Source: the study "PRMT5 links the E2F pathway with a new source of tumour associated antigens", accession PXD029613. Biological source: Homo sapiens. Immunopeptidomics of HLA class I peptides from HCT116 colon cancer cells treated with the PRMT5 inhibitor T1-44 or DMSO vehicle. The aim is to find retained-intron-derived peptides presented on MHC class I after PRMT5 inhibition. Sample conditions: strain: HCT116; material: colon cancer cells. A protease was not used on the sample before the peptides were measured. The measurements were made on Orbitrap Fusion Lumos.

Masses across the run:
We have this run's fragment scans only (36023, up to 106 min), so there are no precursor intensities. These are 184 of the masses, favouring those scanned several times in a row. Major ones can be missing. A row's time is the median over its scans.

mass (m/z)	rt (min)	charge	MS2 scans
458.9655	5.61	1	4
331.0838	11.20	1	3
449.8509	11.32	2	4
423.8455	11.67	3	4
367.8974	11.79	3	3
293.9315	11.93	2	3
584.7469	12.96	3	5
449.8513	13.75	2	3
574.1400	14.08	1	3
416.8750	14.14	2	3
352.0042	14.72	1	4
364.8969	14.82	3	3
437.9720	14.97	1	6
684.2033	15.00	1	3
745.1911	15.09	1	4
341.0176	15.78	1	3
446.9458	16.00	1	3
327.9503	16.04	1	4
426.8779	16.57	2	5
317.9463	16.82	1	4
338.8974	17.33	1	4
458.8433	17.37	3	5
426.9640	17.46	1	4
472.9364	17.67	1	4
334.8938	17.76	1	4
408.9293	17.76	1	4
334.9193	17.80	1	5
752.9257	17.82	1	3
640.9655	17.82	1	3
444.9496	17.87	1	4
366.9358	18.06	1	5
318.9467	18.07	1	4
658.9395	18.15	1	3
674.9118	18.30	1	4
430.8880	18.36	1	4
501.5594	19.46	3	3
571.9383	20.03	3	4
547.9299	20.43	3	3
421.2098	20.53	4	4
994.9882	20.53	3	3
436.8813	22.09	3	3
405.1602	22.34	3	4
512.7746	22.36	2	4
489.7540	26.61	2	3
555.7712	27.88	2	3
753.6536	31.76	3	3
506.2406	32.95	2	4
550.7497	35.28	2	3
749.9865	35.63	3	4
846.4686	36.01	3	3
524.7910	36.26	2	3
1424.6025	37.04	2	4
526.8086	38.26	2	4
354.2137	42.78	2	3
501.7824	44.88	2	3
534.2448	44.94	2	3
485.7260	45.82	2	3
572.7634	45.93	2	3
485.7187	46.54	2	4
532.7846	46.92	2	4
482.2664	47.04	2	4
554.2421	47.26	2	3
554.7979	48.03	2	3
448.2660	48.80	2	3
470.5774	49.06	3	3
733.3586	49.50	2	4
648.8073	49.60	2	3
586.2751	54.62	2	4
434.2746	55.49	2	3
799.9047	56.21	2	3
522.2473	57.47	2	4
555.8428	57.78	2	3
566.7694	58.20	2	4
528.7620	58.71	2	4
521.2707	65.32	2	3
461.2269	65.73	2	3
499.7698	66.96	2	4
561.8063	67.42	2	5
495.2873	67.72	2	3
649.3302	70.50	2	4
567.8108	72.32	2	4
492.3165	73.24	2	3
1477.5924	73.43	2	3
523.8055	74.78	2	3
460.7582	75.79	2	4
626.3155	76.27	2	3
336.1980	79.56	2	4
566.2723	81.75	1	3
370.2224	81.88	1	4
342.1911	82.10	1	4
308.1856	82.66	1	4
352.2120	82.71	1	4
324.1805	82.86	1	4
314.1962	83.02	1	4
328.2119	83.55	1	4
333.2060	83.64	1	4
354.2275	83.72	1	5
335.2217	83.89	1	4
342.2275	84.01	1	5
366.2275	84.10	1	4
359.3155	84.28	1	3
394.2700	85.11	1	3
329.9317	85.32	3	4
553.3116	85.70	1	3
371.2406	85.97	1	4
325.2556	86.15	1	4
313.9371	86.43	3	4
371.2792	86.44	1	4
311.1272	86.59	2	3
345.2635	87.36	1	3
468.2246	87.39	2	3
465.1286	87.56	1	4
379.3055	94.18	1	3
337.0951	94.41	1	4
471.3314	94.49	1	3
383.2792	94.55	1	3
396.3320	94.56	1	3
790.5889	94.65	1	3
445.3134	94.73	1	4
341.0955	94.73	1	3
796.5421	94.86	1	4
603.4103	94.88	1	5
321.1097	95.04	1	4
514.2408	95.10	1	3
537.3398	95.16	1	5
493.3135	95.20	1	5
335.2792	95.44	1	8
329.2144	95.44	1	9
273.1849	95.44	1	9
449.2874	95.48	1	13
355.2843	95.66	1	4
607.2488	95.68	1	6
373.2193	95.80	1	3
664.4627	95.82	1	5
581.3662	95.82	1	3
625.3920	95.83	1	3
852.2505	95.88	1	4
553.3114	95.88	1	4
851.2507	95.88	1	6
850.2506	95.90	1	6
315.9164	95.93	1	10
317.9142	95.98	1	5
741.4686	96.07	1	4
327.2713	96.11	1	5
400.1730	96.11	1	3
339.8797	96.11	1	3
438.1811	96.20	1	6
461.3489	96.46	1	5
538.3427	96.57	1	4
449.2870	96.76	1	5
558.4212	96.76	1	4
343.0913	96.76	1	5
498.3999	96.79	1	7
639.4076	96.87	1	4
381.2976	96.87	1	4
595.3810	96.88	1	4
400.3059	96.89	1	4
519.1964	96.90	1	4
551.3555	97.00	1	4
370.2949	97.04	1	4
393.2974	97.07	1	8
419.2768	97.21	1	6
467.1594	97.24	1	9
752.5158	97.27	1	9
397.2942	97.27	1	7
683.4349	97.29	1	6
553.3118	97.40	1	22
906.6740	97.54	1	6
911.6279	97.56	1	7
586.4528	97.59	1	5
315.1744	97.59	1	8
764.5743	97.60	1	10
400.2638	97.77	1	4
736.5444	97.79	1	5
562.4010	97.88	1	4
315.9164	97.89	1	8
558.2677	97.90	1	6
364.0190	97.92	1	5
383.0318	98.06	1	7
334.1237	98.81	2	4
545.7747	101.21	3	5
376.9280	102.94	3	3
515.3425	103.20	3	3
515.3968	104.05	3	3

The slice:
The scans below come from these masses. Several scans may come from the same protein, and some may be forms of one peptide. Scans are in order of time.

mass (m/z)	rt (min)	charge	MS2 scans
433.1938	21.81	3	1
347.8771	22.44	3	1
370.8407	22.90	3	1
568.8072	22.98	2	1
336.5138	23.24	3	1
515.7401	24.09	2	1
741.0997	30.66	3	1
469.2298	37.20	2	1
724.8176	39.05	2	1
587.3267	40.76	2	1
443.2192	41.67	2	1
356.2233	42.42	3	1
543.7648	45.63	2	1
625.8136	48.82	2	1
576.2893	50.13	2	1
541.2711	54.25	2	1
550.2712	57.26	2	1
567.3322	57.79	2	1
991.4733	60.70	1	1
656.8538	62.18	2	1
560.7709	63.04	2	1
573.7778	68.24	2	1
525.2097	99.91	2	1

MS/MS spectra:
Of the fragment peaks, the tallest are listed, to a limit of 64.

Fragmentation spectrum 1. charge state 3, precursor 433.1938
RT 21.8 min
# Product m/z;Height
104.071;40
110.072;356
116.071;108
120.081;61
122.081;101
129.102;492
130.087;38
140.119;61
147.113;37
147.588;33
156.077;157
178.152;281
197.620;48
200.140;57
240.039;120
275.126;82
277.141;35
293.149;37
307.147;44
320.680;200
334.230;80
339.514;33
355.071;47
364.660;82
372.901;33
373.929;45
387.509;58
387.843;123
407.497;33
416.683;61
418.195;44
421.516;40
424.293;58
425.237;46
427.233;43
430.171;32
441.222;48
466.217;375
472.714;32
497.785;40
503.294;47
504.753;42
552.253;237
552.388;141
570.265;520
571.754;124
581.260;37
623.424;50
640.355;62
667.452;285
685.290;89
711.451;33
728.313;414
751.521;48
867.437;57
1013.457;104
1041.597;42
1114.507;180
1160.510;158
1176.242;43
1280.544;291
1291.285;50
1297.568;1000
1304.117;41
Peak identities:
156.077 → y1
441.222 → y3
570.265 → y4
685.290 → y5
416.683 → y6 2+
1160.510 → y9
387.509 → y9 3+
147.588 → b2 2+
466.217 → b4
307.147 → b5 2+
728.313 → b6
364.660 → b6 2+
1013.457 → b8
571.754 → b9 2+
552.253 → y4-H2O
277.141 → b2-NH3
1297.568 → prec
110.072 → immonium H
120.081 → immonium F
Plausible peptides:
  HRGDFDEREH	confident, 99%
Protein: SR-related and CTD-associated factor 8 (SCAF8, Q9UPN6)

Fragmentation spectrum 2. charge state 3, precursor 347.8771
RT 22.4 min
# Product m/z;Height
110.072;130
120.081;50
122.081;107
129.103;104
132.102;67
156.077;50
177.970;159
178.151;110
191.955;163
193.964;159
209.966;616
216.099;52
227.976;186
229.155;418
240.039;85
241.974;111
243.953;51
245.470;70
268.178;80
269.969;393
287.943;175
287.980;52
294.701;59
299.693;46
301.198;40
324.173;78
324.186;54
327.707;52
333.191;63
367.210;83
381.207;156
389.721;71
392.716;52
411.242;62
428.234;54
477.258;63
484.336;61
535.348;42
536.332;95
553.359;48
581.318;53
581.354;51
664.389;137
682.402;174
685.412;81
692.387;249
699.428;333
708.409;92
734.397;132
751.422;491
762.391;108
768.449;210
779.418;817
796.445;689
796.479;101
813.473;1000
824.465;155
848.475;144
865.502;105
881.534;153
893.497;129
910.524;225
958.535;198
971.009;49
Peak identities:
132.102 → y1
229.155 → y2
484.336 → b4
699.428 → b6
813.473 → b7
910.524 → b8
268.178 → b2-NH3
553.359 → b5-H2O
682.402 → b6-NH3
796.445 → b7-NH3
893.497 → b8-NH3
Plausible peptides:
  KRAKSQNPL	confident, 99%
Protein: Probable ATP-dependent RNA helicase DDX56 (DDX56, Q9NY93)

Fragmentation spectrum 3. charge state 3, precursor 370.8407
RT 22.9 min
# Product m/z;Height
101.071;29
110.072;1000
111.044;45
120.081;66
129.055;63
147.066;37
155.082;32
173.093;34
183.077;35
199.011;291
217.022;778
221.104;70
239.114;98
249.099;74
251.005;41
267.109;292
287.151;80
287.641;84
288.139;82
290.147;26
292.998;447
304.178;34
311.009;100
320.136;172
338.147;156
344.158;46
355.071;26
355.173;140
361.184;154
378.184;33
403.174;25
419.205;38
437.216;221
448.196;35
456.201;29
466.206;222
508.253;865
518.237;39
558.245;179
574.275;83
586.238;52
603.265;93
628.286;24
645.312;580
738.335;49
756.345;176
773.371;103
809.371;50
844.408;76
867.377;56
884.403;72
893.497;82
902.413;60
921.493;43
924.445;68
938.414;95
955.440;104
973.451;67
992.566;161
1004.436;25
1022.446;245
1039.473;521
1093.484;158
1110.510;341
Peak identities:
361.184 → y3
508.253 → y4
645.312 → y5
773.371 → y6
844.408 → y7
973.451 → y8
267.109 → b2
338.147 → b3
466.206 → b4
603.265 → b5
344.158 → y3-NH3
628.286 → y5-NH3
756.345 → y6-NH3
378.184 → y6-H2O 2+
955.440 → y8-H2O
249.099 → b2-H2O
320.136 → b3-H2O
448.196 → b4-H2O
586.238 → b5-NH3
1004.436 → b8-NH3
239.114 → a2
1110.510 → prec
304.178 → FR internal
419.205 → FRD internal
101.071 → immonium Q
110.072 → immonium H
120.081 → immonium F
Plausible peptides:
  HEAQHFRDA	confident, 99%
Protein: Zinc finger protein Rlf (RLF, Q13129)

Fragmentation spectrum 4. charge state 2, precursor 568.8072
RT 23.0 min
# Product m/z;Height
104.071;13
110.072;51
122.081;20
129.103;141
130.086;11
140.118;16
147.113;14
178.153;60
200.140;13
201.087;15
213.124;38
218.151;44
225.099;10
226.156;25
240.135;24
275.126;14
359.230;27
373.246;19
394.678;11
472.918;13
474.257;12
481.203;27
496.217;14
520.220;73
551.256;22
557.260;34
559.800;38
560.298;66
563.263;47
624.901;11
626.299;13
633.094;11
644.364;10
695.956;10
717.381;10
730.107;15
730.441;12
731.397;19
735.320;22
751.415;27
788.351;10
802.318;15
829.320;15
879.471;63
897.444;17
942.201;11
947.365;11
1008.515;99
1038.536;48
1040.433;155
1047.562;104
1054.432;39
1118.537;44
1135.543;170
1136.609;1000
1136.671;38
Peak identities:
218.151 → y2
751.415 → y6
879.471 → y7
1008.515 → y8
1047.562 → b8
200.140 → y2-H2O
240.135 → b2-H2O
559.800 → prec-H2O 2+
560.298 → prec-NH3 2+
1136.609 → prec
Plausible peptides:
  KEQTFREKA	confident, 99%
Protein: 2-hydroxyacyl-CoA lyase 2 (ILVBL, A1L0T0)

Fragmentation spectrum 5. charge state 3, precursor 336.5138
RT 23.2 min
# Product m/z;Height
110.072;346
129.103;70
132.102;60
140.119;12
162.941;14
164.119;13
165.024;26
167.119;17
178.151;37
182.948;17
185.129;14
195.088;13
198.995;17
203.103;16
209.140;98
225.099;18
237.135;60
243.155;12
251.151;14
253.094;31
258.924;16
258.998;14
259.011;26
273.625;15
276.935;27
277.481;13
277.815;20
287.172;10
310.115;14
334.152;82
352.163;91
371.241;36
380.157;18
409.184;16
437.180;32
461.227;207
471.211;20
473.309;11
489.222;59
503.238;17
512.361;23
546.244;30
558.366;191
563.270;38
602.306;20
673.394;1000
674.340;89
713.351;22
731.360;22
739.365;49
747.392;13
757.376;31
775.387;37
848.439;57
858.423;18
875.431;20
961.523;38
Peak identities:
132.102 → y1
237.135 → b2
352.163 → b3
489.222 → b4
546.244 → b5
273.625 → b5 2+
674.340 → b6
775.387 → b7
334.152 → b3-H2O
471.211 → b4-H2O
757.376 → b7-H2O
858.423 → b8-H2O
209.140 → a2
461.227 → a4
747.392 → a7
287.172 → GKT internal
310.115 → DHG internal
409.184 → VDHG internal
110.072 → immonium H
Plausible peptides:
  HVDHGKTTL	confident, 99%
Protein: Elongation factor Tu, mitochondrial (TUFM, P49411) (or a close relative)

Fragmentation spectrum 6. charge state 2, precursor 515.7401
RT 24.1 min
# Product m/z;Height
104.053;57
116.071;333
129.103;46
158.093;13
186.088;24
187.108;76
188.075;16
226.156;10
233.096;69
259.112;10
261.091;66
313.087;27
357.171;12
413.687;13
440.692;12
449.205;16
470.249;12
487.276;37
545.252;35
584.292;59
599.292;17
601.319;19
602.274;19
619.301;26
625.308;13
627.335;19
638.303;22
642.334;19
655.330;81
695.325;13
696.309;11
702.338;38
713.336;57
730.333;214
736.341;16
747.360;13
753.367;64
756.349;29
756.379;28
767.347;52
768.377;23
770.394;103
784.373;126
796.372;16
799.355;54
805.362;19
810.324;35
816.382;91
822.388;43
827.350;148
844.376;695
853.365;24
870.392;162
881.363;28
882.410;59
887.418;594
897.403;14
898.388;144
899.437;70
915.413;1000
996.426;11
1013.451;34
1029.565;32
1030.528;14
Peak identities:
116.071 → y1
187.108 → y2
642.334 → y6
770.394 → y7
899.437 → y8
261.091 → b2
545.252 → b4
602.274 → b5
730.333 → b6
844.376 → b7
915.413 → b8
625.308 → y6-NH3
753.367 → y7-NH3
882.410 → y8-NH3
827.350 → b7-NH3
413.687 → b7-H2O 2+
897.403 → b8-H2O
898.388 → b8-NH3
449.205 → b8-H2O 2+
233.096 → a2
702.338 → a6
816.382 → a7
887.418 → a8
158.093 → GQ-CO internal
186.088 → GQ internal
470.249 → QRGQ internal
104.053 → immonium M
Plausible peptides:
  MEQRGQNAP	confident, 99%
Protein: Tumor necrosis factor receptor superfamily member 10B (TNFRSF10B, O14763)

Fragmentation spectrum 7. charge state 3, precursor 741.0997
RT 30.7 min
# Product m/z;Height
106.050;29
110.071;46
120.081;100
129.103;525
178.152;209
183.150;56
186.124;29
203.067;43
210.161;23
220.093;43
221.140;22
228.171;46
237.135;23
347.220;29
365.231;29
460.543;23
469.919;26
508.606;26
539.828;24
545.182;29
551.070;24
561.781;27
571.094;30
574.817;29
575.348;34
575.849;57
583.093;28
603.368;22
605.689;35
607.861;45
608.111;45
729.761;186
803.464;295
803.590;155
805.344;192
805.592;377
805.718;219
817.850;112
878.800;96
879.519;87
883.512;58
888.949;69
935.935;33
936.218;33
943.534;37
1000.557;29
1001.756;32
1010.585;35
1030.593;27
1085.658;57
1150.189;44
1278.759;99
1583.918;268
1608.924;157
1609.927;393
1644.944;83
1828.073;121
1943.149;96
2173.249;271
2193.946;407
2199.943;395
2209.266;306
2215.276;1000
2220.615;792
Peak identities: none made
Plausible peptides: no confident match

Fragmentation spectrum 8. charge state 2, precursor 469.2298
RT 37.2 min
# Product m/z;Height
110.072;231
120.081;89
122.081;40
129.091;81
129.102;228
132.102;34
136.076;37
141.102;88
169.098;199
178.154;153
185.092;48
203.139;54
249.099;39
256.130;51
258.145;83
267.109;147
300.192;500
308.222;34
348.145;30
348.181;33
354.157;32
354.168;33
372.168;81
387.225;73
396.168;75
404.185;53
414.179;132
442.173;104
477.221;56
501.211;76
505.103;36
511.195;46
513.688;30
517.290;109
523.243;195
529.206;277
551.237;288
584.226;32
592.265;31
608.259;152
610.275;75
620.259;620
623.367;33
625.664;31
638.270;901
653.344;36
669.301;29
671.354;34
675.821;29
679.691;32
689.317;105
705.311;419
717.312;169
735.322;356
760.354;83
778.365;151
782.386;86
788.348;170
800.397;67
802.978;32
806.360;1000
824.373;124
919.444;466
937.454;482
Peak identities:
132.102 → y1
203.139 → y2
300.192 → y3
387.225 → y4
671.354 → y6
800.397 → y7
267.109 → b2
414.179 → b3
551.237 → b4
638.270 → b5
735.322 → b6
806.360 → b7
653.344 → y6-H2O
782.386 → y7-H2O
249.099 → b2-H2O
396.168 → b3-H2O
620.259 → b5-H2O
717.312 → b6-H2O
788.348 → b7-H2O
523.243 → a4
610.275 → a5
778.365 → a7
937.454 → prec
141.102 → PA-CO internal
169.098 → PA internal
185.092 → SP internal
256.130 → SPA internal
354.157 → FHS-H2O internal
372.168 → FHS internal
501.211 → EFHS internal
110.072 → immonium H
120.081 → immonium F
Plausible peptides:
  HEFHSPAL	confident, 99%
Protein: EH domain-containing protein 4 (EHD4, Q9H223) (or a close relative)

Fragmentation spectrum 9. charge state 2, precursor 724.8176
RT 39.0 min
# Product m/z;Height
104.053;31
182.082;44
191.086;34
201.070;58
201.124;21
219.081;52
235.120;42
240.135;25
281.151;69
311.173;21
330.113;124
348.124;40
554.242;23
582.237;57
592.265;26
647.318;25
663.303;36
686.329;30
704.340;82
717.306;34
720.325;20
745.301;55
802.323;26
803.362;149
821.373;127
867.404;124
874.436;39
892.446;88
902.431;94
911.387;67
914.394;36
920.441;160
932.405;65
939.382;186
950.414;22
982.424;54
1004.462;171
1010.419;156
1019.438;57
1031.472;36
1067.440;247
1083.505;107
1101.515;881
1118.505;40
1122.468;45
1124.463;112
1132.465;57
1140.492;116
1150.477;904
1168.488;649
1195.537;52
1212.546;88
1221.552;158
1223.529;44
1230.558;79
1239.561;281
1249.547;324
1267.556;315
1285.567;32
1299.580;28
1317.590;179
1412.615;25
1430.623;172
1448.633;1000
Peak identities:
182.082 → y1
281.151 → y2
647.318 → y6
704.340 → y7
867.404 → y8
1004.462 → y9
1101.515 → y10
1230.558 → y11
1317.590 → y12
219.081 → b2
348.124 → b3
582.237 → b5
745.301 → b6
802.323 → b7
939.382 → b8
1010.419 → b9
1067.440 → b10
1168.488 → b11
1267.556 → b12
686.329 → y7-H2O
1083.505 → y10-H2O
1212.546 → y11-H2O
1299.580 → y12-H2O
201.070 → b2-H2O
330.113 → b3-H2O
1150.477 → b11-H2O
1249.547 → b12-H2O
191.086 → a2
554.242 → a5
717.306 → a6
911.387 → a8
982.424 → a9
1140.492 → a11
1239.561 → a12
1448.633 → prec
201.124 → TV internal
235.120 → PH internal
592.265 → PHYGH internal
663.303 → PHYGHA internal
104.053 → immonium M
Plausible peptides:
  MSEPHYGHAGTVY	confident, 99%
Protein: Kelch-like protein 9 (KLHL9, Q9P2J3) (or a close relative)

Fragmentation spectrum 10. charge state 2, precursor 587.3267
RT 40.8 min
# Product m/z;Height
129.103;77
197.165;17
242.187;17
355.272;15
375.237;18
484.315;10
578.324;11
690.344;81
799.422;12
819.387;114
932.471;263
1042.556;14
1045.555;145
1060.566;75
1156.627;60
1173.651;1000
Peak identities:
375.237 → y3
690.344 → y6
819.387 → y7
932.471 → y8
1045.555 → y9
242.187 → b2
355.272 → b3
484.315 → b4
799.422 → b7
1042.556 → b9
578.324 → prec-H2O 2+
1173.651 → prec
Plausible peptides:
  KLLEGEESRL	likely, 80%
  KLLEGEESRI	unlikely, 20%
Leucine and isoleucine cannot be told apart here.
Protein: Keratin, type II cytoskeletal 8 (KRT8, P05787) (or a close relative)

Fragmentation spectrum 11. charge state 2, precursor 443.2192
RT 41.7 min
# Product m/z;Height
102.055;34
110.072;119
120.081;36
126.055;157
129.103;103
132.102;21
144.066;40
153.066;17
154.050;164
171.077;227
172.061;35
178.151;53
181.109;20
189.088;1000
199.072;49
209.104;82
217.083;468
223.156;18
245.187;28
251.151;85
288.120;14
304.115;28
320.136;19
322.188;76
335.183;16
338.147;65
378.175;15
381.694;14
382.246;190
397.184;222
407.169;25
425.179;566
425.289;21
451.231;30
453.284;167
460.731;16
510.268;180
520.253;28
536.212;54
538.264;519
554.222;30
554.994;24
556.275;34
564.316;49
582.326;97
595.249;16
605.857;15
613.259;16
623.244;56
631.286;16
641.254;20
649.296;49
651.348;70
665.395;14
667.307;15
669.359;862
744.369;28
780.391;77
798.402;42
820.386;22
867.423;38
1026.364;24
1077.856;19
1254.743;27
Peak identities:
132.102 → y1
245.187 → y2
382.246 → y3
453.284 → y4
582.326 → y5
669.359 → y6
335.183 → y6 2+
798.402 → y7
217.083 → b2
304.115 → b3
641.254 → b6
564.316 → y5-H2O
651.348 → y6-H2O
780.391 → y7-H2O
199.072 → b2-H2O
623.244 → b6-H2O
189.088 → a2
613.259 → a6
181.109 → AH-CO internal
209.104 → AH internal
223.156 → HL-CO internal
251.151 → HL internal
288.120 → SEA internal
320.136 → EAH-H2O internal
322.188 → AHL internal
338.147 → EAH internal
425.179 → SEAH internal
451.231 → EAHL internal
102.055 → immonium E
110.072 → immonium H
Plausible peptides:
  SESEAHLL	confident, 99%
Protein: Integrin beta-4 (ITGB4, P16144)

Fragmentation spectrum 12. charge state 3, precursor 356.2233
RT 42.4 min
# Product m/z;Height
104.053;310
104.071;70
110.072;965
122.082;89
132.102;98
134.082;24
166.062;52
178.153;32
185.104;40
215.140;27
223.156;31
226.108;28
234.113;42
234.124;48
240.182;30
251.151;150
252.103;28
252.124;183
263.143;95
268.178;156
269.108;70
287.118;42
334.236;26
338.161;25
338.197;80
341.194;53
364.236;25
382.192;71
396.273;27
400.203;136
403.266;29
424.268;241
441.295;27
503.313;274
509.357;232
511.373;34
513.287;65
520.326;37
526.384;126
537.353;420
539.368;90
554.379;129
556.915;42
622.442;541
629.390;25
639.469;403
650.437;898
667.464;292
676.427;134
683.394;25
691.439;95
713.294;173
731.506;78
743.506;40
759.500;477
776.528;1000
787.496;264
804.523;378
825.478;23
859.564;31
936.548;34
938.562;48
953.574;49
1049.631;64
Peak identities:
132.102 → y1
263.143 → y2
400.203 → y3
513.287 → y4
683.394 → y6
938.562 → y8
441.295 → b4
554.379 → b5
667.464 → b6
334.236 → b6 2+
804.523 → b7
382.192 → y3-H2O
268.178 → b2-NH3
424.268 → b4-NH3
537.353 → b5-NH3
650.437 → b6-NH3
787.496 → b7-NH3
526.384 → a5
639.469 → a6
776.528 → a7
223.156 → IH-CO internal
251.151 → IH internal
269.108 → HM internal
364.236 → LIH internal
104.053 → immonium M
110.072 → immonium H
Plausible peptides:
  KRVGLIHML	confident, 99%
Protein: Chitinase domain-containing protein 1 (CHID1, Q9BWS9)

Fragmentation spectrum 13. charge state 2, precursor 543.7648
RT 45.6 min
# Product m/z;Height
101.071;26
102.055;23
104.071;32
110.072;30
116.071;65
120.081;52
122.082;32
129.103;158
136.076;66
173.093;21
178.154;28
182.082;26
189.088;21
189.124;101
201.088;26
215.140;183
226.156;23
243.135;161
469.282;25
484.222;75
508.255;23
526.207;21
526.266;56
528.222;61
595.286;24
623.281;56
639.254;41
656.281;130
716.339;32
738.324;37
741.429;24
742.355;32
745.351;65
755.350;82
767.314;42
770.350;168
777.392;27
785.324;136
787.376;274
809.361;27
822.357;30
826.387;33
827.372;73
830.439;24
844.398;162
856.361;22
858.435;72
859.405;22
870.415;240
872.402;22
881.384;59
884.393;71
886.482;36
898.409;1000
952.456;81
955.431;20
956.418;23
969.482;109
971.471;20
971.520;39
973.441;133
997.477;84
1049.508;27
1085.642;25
Peak identities:
189.124 → y2
716.339 → y6
844.398 → y7
973.441 → y8
243.135 → b2
623.281 → b5
770.350 → b6
898.409 → b7
997.477 → b8
826.387 → y7-H2O
827.372 → y7-NH3
955.431 → y8-H2O
956.418 → y8-NH3
881.384 → b7-NH3
215.140 → a2
595.286 → a5
742.355 → a6
870.415 → a7
969.482 → a8
528.222 → QDHF internal
101.071 → immonium Q
102.055 → immonium E
110.072 → immonium H
120.081 → immonium F
Plausible peptides:
  LEQDHFQVA	confident, 99%
Protein: Centrosomal protein of 295 kDa (CEP295, Q9C0D2)

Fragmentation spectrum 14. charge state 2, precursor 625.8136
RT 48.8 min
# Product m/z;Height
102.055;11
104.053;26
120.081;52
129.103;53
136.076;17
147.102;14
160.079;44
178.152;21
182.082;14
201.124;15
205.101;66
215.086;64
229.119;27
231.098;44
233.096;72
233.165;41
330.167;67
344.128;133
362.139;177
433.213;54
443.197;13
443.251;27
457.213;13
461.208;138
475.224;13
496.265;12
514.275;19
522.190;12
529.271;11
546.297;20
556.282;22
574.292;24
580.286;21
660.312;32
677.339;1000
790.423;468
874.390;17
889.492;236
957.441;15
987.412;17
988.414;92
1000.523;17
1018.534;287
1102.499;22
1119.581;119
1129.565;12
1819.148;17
Peak identities:
182.082 → y1
580.286 → y4
677.339 → y5
790.423 → y6
889.492 → y7
1018.534 → y8
1119.581 → y9
233.096 → b2
362.139 → b3
461.208 → b4
574.292 → b5
660.312 → y5-NH3
1000.523 → y8-H2O
215.086 → b2-H2O
344.128 → b3-H2O
443.197 → b4-H2O
556.282 → b5-H2O
205.101 → a2
433.213 → a4
546.297 → a5
201.124 → EV-CO internal
229.119 → EV internal
231.098 → TE internal
330.167 → TEV internal
443.251 → TEVL internal
496.265 → PNQR internal
102.055 → immonium E
104.053 → immonium M
136.076 → immonium Y
Plausible peptides:
  MTEVLPNQRY	confident, 99%
Protein: SEC14-like protein 2 (SEC14L2, O76054)

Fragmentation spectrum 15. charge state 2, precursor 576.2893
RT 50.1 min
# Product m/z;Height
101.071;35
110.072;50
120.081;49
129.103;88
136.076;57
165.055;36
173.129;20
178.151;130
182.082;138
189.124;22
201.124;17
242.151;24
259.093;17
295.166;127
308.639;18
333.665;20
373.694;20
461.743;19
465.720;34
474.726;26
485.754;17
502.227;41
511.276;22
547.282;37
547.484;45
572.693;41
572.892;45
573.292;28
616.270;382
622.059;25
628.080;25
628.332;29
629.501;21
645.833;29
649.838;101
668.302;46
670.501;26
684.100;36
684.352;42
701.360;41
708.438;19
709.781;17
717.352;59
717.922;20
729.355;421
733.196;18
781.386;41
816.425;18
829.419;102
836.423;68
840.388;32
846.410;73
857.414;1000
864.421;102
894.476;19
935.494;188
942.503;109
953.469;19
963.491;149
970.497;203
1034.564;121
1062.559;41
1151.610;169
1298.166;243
Peak identities:
182.082 → y1
295.166 → y2
502.227 → b4
616.270 → b5
308.639 → b5 2+
729.355 → b6
857.414 → b7
970.497 → b8
485.754 → b8 2+
840.388 → b7-NH3
953.469 → b8-NH3
701.360 → a6
829.419 → a7
942.503 → a8
242.151 → LQ internal
101.071 → immonium Q
136.076 → immonium Y
Plausible peptides:
  RTEDNLQIY	confident, 99%
Protein: Transcription factor E2F2 (E2F2, Q14209)

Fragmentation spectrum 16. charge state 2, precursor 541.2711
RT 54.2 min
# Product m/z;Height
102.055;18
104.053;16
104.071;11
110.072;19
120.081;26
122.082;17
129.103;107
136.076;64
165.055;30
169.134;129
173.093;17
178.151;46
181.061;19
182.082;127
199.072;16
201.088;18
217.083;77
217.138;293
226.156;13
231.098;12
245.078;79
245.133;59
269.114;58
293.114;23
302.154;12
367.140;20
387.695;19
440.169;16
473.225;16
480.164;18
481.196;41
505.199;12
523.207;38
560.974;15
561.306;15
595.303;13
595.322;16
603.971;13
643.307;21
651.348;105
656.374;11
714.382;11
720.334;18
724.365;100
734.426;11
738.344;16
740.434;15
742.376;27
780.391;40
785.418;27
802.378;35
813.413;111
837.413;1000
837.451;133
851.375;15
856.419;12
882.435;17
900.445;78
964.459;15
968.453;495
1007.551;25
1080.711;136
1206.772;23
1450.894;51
Peak identities:
182.082 → y1
269.114 → y2
780.391 → y8
837.413 → y9
968.453 → y10
245.133 → b2
302.154 → b3
217.138 → a2
104.053 → immonium M
136.076 → immonium Y
Plausible peptides:
  LMGLANAAASY	confident, 99%
Protein: Solute carrier family 2, facilitated glucose transporter member 4 (SLC2A4, P14672)

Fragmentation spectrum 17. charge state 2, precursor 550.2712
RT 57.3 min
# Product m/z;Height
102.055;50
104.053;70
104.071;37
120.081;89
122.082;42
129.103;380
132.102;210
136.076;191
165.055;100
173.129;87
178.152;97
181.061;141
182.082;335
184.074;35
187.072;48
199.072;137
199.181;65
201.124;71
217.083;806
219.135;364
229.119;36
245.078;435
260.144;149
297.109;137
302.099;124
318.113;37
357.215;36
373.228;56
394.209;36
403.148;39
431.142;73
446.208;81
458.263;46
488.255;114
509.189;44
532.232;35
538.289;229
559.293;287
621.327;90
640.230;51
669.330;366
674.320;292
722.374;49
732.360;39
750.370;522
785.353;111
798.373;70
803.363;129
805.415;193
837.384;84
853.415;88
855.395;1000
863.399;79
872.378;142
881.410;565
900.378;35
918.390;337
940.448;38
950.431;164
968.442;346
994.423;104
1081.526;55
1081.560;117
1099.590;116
Peak identities:
132.102 → y1
219.135 → y2
458.263 → b4
621.327 → b5
750.370 → b6
881.410 → b7
968.442 → b8
201.124 → y2-H2O
732.360 → b6-H2O
863.399 → b7-H2O
950.431 → b8-H2O
722.374 → a6
853.415 → a7
940.448 → a8
509.189 → SEYE internal
102.055 → immonium E
104.053 → immonium M
136.076 → immonium Y
Plausible peptides:
  KLSEYEMSI	confident, 99%
Protein: Outer mitochondrial transmembrane helix translocase (ATAD1, Q8NBU5)

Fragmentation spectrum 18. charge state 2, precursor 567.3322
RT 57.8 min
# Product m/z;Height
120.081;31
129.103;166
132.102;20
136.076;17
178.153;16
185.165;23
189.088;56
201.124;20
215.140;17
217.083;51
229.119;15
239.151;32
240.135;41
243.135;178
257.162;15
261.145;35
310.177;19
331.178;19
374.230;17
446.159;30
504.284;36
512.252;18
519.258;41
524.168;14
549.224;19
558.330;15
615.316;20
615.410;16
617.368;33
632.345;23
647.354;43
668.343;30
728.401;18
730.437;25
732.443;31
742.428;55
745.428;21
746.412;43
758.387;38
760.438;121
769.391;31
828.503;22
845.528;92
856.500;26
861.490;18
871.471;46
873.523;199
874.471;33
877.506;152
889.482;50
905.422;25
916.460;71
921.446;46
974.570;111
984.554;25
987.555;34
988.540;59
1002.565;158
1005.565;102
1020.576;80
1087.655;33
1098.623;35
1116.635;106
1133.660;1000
Peak identities:
132.102 → y1
261.145 → y2
374.230 → y3
615.410 → y5
730.437 → y6
877.506 → y7
1005.565 → y8
257.162 → b2
519.258 → b4
647.354 → b5
760.438 → b6
873.523 → b7
1002.565 → b8
243.135 → y2-H2O
987.555 → y8-H2O
988.540 → y8-NH3
239.151 → b2-H2O
240.135 → b2-NH3
742.428 → b6-H2O
856.500 → b7-NH3
984.554 → b8-H2O
732.443 → a6
845.528 → a7
974.570 → a8
558.330 → prec-H2O 2+
1133.660 → prec
504.284 → FDKI internal
120.081 → immonium F
Plausible peptides:
  KQFDKILEL	confident, 99%
Protein: Retinaldehyde dehydrogenase 3 (ALDH1A3, P47895)

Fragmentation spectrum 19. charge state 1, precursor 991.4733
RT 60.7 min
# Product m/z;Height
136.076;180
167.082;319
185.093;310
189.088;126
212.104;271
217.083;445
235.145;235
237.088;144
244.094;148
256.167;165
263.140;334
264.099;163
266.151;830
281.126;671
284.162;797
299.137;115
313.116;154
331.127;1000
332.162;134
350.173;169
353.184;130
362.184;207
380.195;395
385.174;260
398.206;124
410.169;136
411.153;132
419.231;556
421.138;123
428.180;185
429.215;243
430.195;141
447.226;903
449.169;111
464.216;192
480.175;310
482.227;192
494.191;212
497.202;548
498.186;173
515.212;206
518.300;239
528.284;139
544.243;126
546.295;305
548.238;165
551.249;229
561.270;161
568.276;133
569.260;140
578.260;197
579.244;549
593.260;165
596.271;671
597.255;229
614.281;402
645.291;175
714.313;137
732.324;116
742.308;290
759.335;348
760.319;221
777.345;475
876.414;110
Peak identities:
217.083 → b2
331.127 → b3
428.180 → b4
515.212 → b5
614.281 → b6
777.345 → b7
876.414 → b8
546.295 → y5-H2O
410.169 → b4-H2O
411.153 → b4-NH3
497.202 → b5-H2O
498.186 → b5-NH3
596.271 → b6-H2O
597.255 → b6-NH3
759.335 → b7-H2O
760.319 → b7-NH3
189.088 → a2
266.151 → PSV-H2O internal
281.126 → NPS-H2O internal
284.162 → PSV internal
299.137 → NPS internal
332.162 → SVY-H2O internal
350.173 → SVY internal
398.206 → NPSV internal
447.226 → PSVY internal
136.076 → immonium Y
Plausible peptides:
  SENPSVYVP	confident, 99%
Protein: Splicing factor U2AF 65 kDa subunit (U2AF2, P26368)

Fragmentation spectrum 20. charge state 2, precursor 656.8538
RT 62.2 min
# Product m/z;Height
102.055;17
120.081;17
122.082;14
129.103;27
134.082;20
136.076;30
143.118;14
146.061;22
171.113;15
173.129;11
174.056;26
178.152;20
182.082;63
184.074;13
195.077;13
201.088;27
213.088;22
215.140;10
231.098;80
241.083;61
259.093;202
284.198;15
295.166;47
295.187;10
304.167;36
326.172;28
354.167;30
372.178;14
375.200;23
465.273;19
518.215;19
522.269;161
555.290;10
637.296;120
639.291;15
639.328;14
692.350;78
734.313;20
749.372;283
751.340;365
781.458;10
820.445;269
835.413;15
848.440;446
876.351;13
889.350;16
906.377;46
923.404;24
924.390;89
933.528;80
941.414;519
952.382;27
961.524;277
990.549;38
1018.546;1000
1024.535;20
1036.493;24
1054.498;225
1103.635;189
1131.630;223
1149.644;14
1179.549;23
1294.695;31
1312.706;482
Peak identities:
182.082 → y1
295.166 → y2
465.273 → y4
213.088 → b2
555.290 → b5
692.350 → b6
749.372 → b7
848.440 → b8
961.524 → b9
1018.546 → b10
1131.630 → b11
195.077 → b2-H2O
820.445 → a8
933.528 → a9
990.549 → a10
1103.635 → a11
1312.706 → prec
143.118 → LG-CO internal
171.113 → LG internal
284.198 → LGL internal
136.076 → immonium Y
Plausible peptides:
  [Gln->pyro-Glu]-QTVRSHGVLGLY	confident, 99%
Protein: Tricarboxylate transport protein, mitochondrial (SLC25A1, P53007)

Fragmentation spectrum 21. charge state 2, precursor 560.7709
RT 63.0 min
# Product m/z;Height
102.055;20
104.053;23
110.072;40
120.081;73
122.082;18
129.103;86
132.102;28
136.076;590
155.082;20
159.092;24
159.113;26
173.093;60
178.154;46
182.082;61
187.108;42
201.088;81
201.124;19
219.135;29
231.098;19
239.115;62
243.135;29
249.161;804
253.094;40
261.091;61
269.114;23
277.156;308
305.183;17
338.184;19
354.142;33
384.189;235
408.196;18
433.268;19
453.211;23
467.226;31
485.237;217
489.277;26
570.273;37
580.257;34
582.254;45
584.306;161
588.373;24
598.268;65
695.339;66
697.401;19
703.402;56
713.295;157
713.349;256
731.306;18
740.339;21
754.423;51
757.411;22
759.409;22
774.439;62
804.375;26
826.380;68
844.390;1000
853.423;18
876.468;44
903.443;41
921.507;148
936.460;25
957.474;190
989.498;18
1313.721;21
Peak identities:
132.102 → y1
384.189 → y3
485.237 → y4
584.306 → y5
713.349 → y6
844.390 → y7
957.474 → y8
277.156 → b2
408.196 → b3
467.226 → y4-H2O
695.339 → y6-H2O
826.380 → y7-H2O
249.161 → a2
201.124 → VT internal
239.115 → TH internal
253.094 → HD internal
261.091 → ME internal
338.184 → VTH internal
354.142 → THD internal
453.211 → VTHD internal
102.055 → immonium E
104.053 → immonium M
110.072 → immonium H
136.076 → immonium Y
Plausible peptides:
  YLMEVTHDL	confident, 99%
Protein: Leucine--tRNA ligase, cytoplasmic (LARS1, Q9P2J5)

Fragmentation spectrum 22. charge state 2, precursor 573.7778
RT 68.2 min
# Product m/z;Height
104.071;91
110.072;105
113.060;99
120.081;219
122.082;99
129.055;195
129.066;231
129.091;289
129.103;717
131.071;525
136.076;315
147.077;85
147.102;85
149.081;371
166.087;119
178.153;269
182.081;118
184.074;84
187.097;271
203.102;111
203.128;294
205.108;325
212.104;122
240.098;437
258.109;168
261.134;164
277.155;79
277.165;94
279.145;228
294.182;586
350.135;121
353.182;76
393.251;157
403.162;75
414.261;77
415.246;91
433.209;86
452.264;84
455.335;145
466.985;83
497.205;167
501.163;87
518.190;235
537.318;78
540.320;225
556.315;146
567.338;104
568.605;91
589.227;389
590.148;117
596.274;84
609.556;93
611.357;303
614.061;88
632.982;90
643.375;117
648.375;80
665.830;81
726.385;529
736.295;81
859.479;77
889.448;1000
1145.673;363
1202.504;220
Peak identities:
166.087 → y1
294.182 → y2
393.251 → y3
540.320 → y4
611.357 → y5
726.385 → y6
889.448 → y7
258.109 → b2
277.155 → y2-NH3
240.098 → b2-H2O
403.162 → b3-H2O
518.190 → b4-H2O
589.227 → b5-H2O
736.295 → b6-H2O
350.135 → YDA internal
433.209 → DAFV internal
497.205 → YDAF internal
120.081 → immonium F
136.076 → immonium Y
Plausible peptides:
  EQYDAFVKF	confident, 99%
Protein: Akirin-2 (AKIRIN2, Q53H80)

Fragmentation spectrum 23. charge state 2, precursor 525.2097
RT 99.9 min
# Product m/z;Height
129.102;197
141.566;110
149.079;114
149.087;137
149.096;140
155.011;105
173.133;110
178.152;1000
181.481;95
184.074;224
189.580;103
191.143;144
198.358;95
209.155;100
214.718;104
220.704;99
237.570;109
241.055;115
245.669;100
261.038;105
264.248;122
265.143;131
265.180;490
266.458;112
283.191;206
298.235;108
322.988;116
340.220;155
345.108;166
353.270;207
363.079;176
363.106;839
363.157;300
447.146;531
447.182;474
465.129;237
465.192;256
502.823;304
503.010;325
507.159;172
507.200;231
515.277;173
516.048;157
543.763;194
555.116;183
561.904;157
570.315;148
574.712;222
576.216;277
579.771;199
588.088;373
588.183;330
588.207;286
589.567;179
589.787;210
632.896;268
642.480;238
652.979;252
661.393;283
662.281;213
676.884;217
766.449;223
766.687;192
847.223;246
Peak identities: none made
Plausible peptides: not identified

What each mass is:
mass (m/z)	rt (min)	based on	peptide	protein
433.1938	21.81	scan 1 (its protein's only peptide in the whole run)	HRGDFDEREH	SCAF8 (rests on one peptide)
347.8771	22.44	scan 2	KRAKSQNPL	DDX56
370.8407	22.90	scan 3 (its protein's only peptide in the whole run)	HEAQHFRDA	RLF (rests on one peptide)
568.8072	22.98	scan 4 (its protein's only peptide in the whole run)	KEQTFREKA	ILVBL (rests on one peptide)
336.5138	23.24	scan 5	HVDHGKTTL	TUFM (or a close relative)
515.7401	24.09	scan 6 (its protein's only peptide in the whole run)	MEQRGQNAP	TNFRSF10B (rests on one peptide)
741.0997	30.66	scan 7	not assigned	-
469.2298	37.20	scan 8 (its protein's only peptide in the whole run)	HEFHSPAL	EHD4 (or a close relative) (rests on one peptide)
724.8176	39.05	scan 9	MSEPHYGHAGTVY	KLHL9 (or a close relative)
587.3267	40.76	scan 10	KLLEGEESRL (I or L uncertain)	KRT8 (or a close relative)
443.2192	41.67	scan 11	SESEAHLL	ITGB4
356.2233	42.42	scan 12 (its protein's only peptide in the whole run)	KRVGLIHML	CHID1 (rests on one peptide)
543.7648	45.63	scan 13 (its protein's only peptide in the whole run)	LEQDHFQVA	CEP295 (rests on one peptide)
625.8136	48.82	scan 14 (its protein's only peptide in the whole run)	MTEVLPNQRY	SEC14L2 (rests on one peptide)
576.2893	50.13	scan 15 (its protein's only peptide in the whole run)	RTEDNLQIY	E2F2 (rests on one peptide)
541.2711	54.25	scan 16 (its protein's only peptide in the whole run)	LMGLANAAASY	SLC2A4 (rests on one peptide)
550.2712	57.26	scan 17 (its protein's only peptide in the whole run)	KLSEYEMSI	ATAD1 (rests on one peptide)
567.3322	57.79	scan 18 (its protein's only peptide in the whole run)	KQFDKILEL	ALDH1A3 (rests on one peptide)
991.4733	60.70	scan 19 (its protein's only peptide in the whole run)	SENPSVYVP	U2AF2 (rests on one peptide)
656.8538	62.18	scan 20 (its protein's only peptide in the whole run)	[Gln->pyro-Glu]-QTVRSHGVLGLY	SLC25A1 (rests on one peptide)
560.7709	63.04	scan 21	YLMEVTHDL	LARS1
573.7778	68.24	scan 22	EQYDAFVKF	AKIRIN2
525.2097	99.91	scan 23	not assigned	-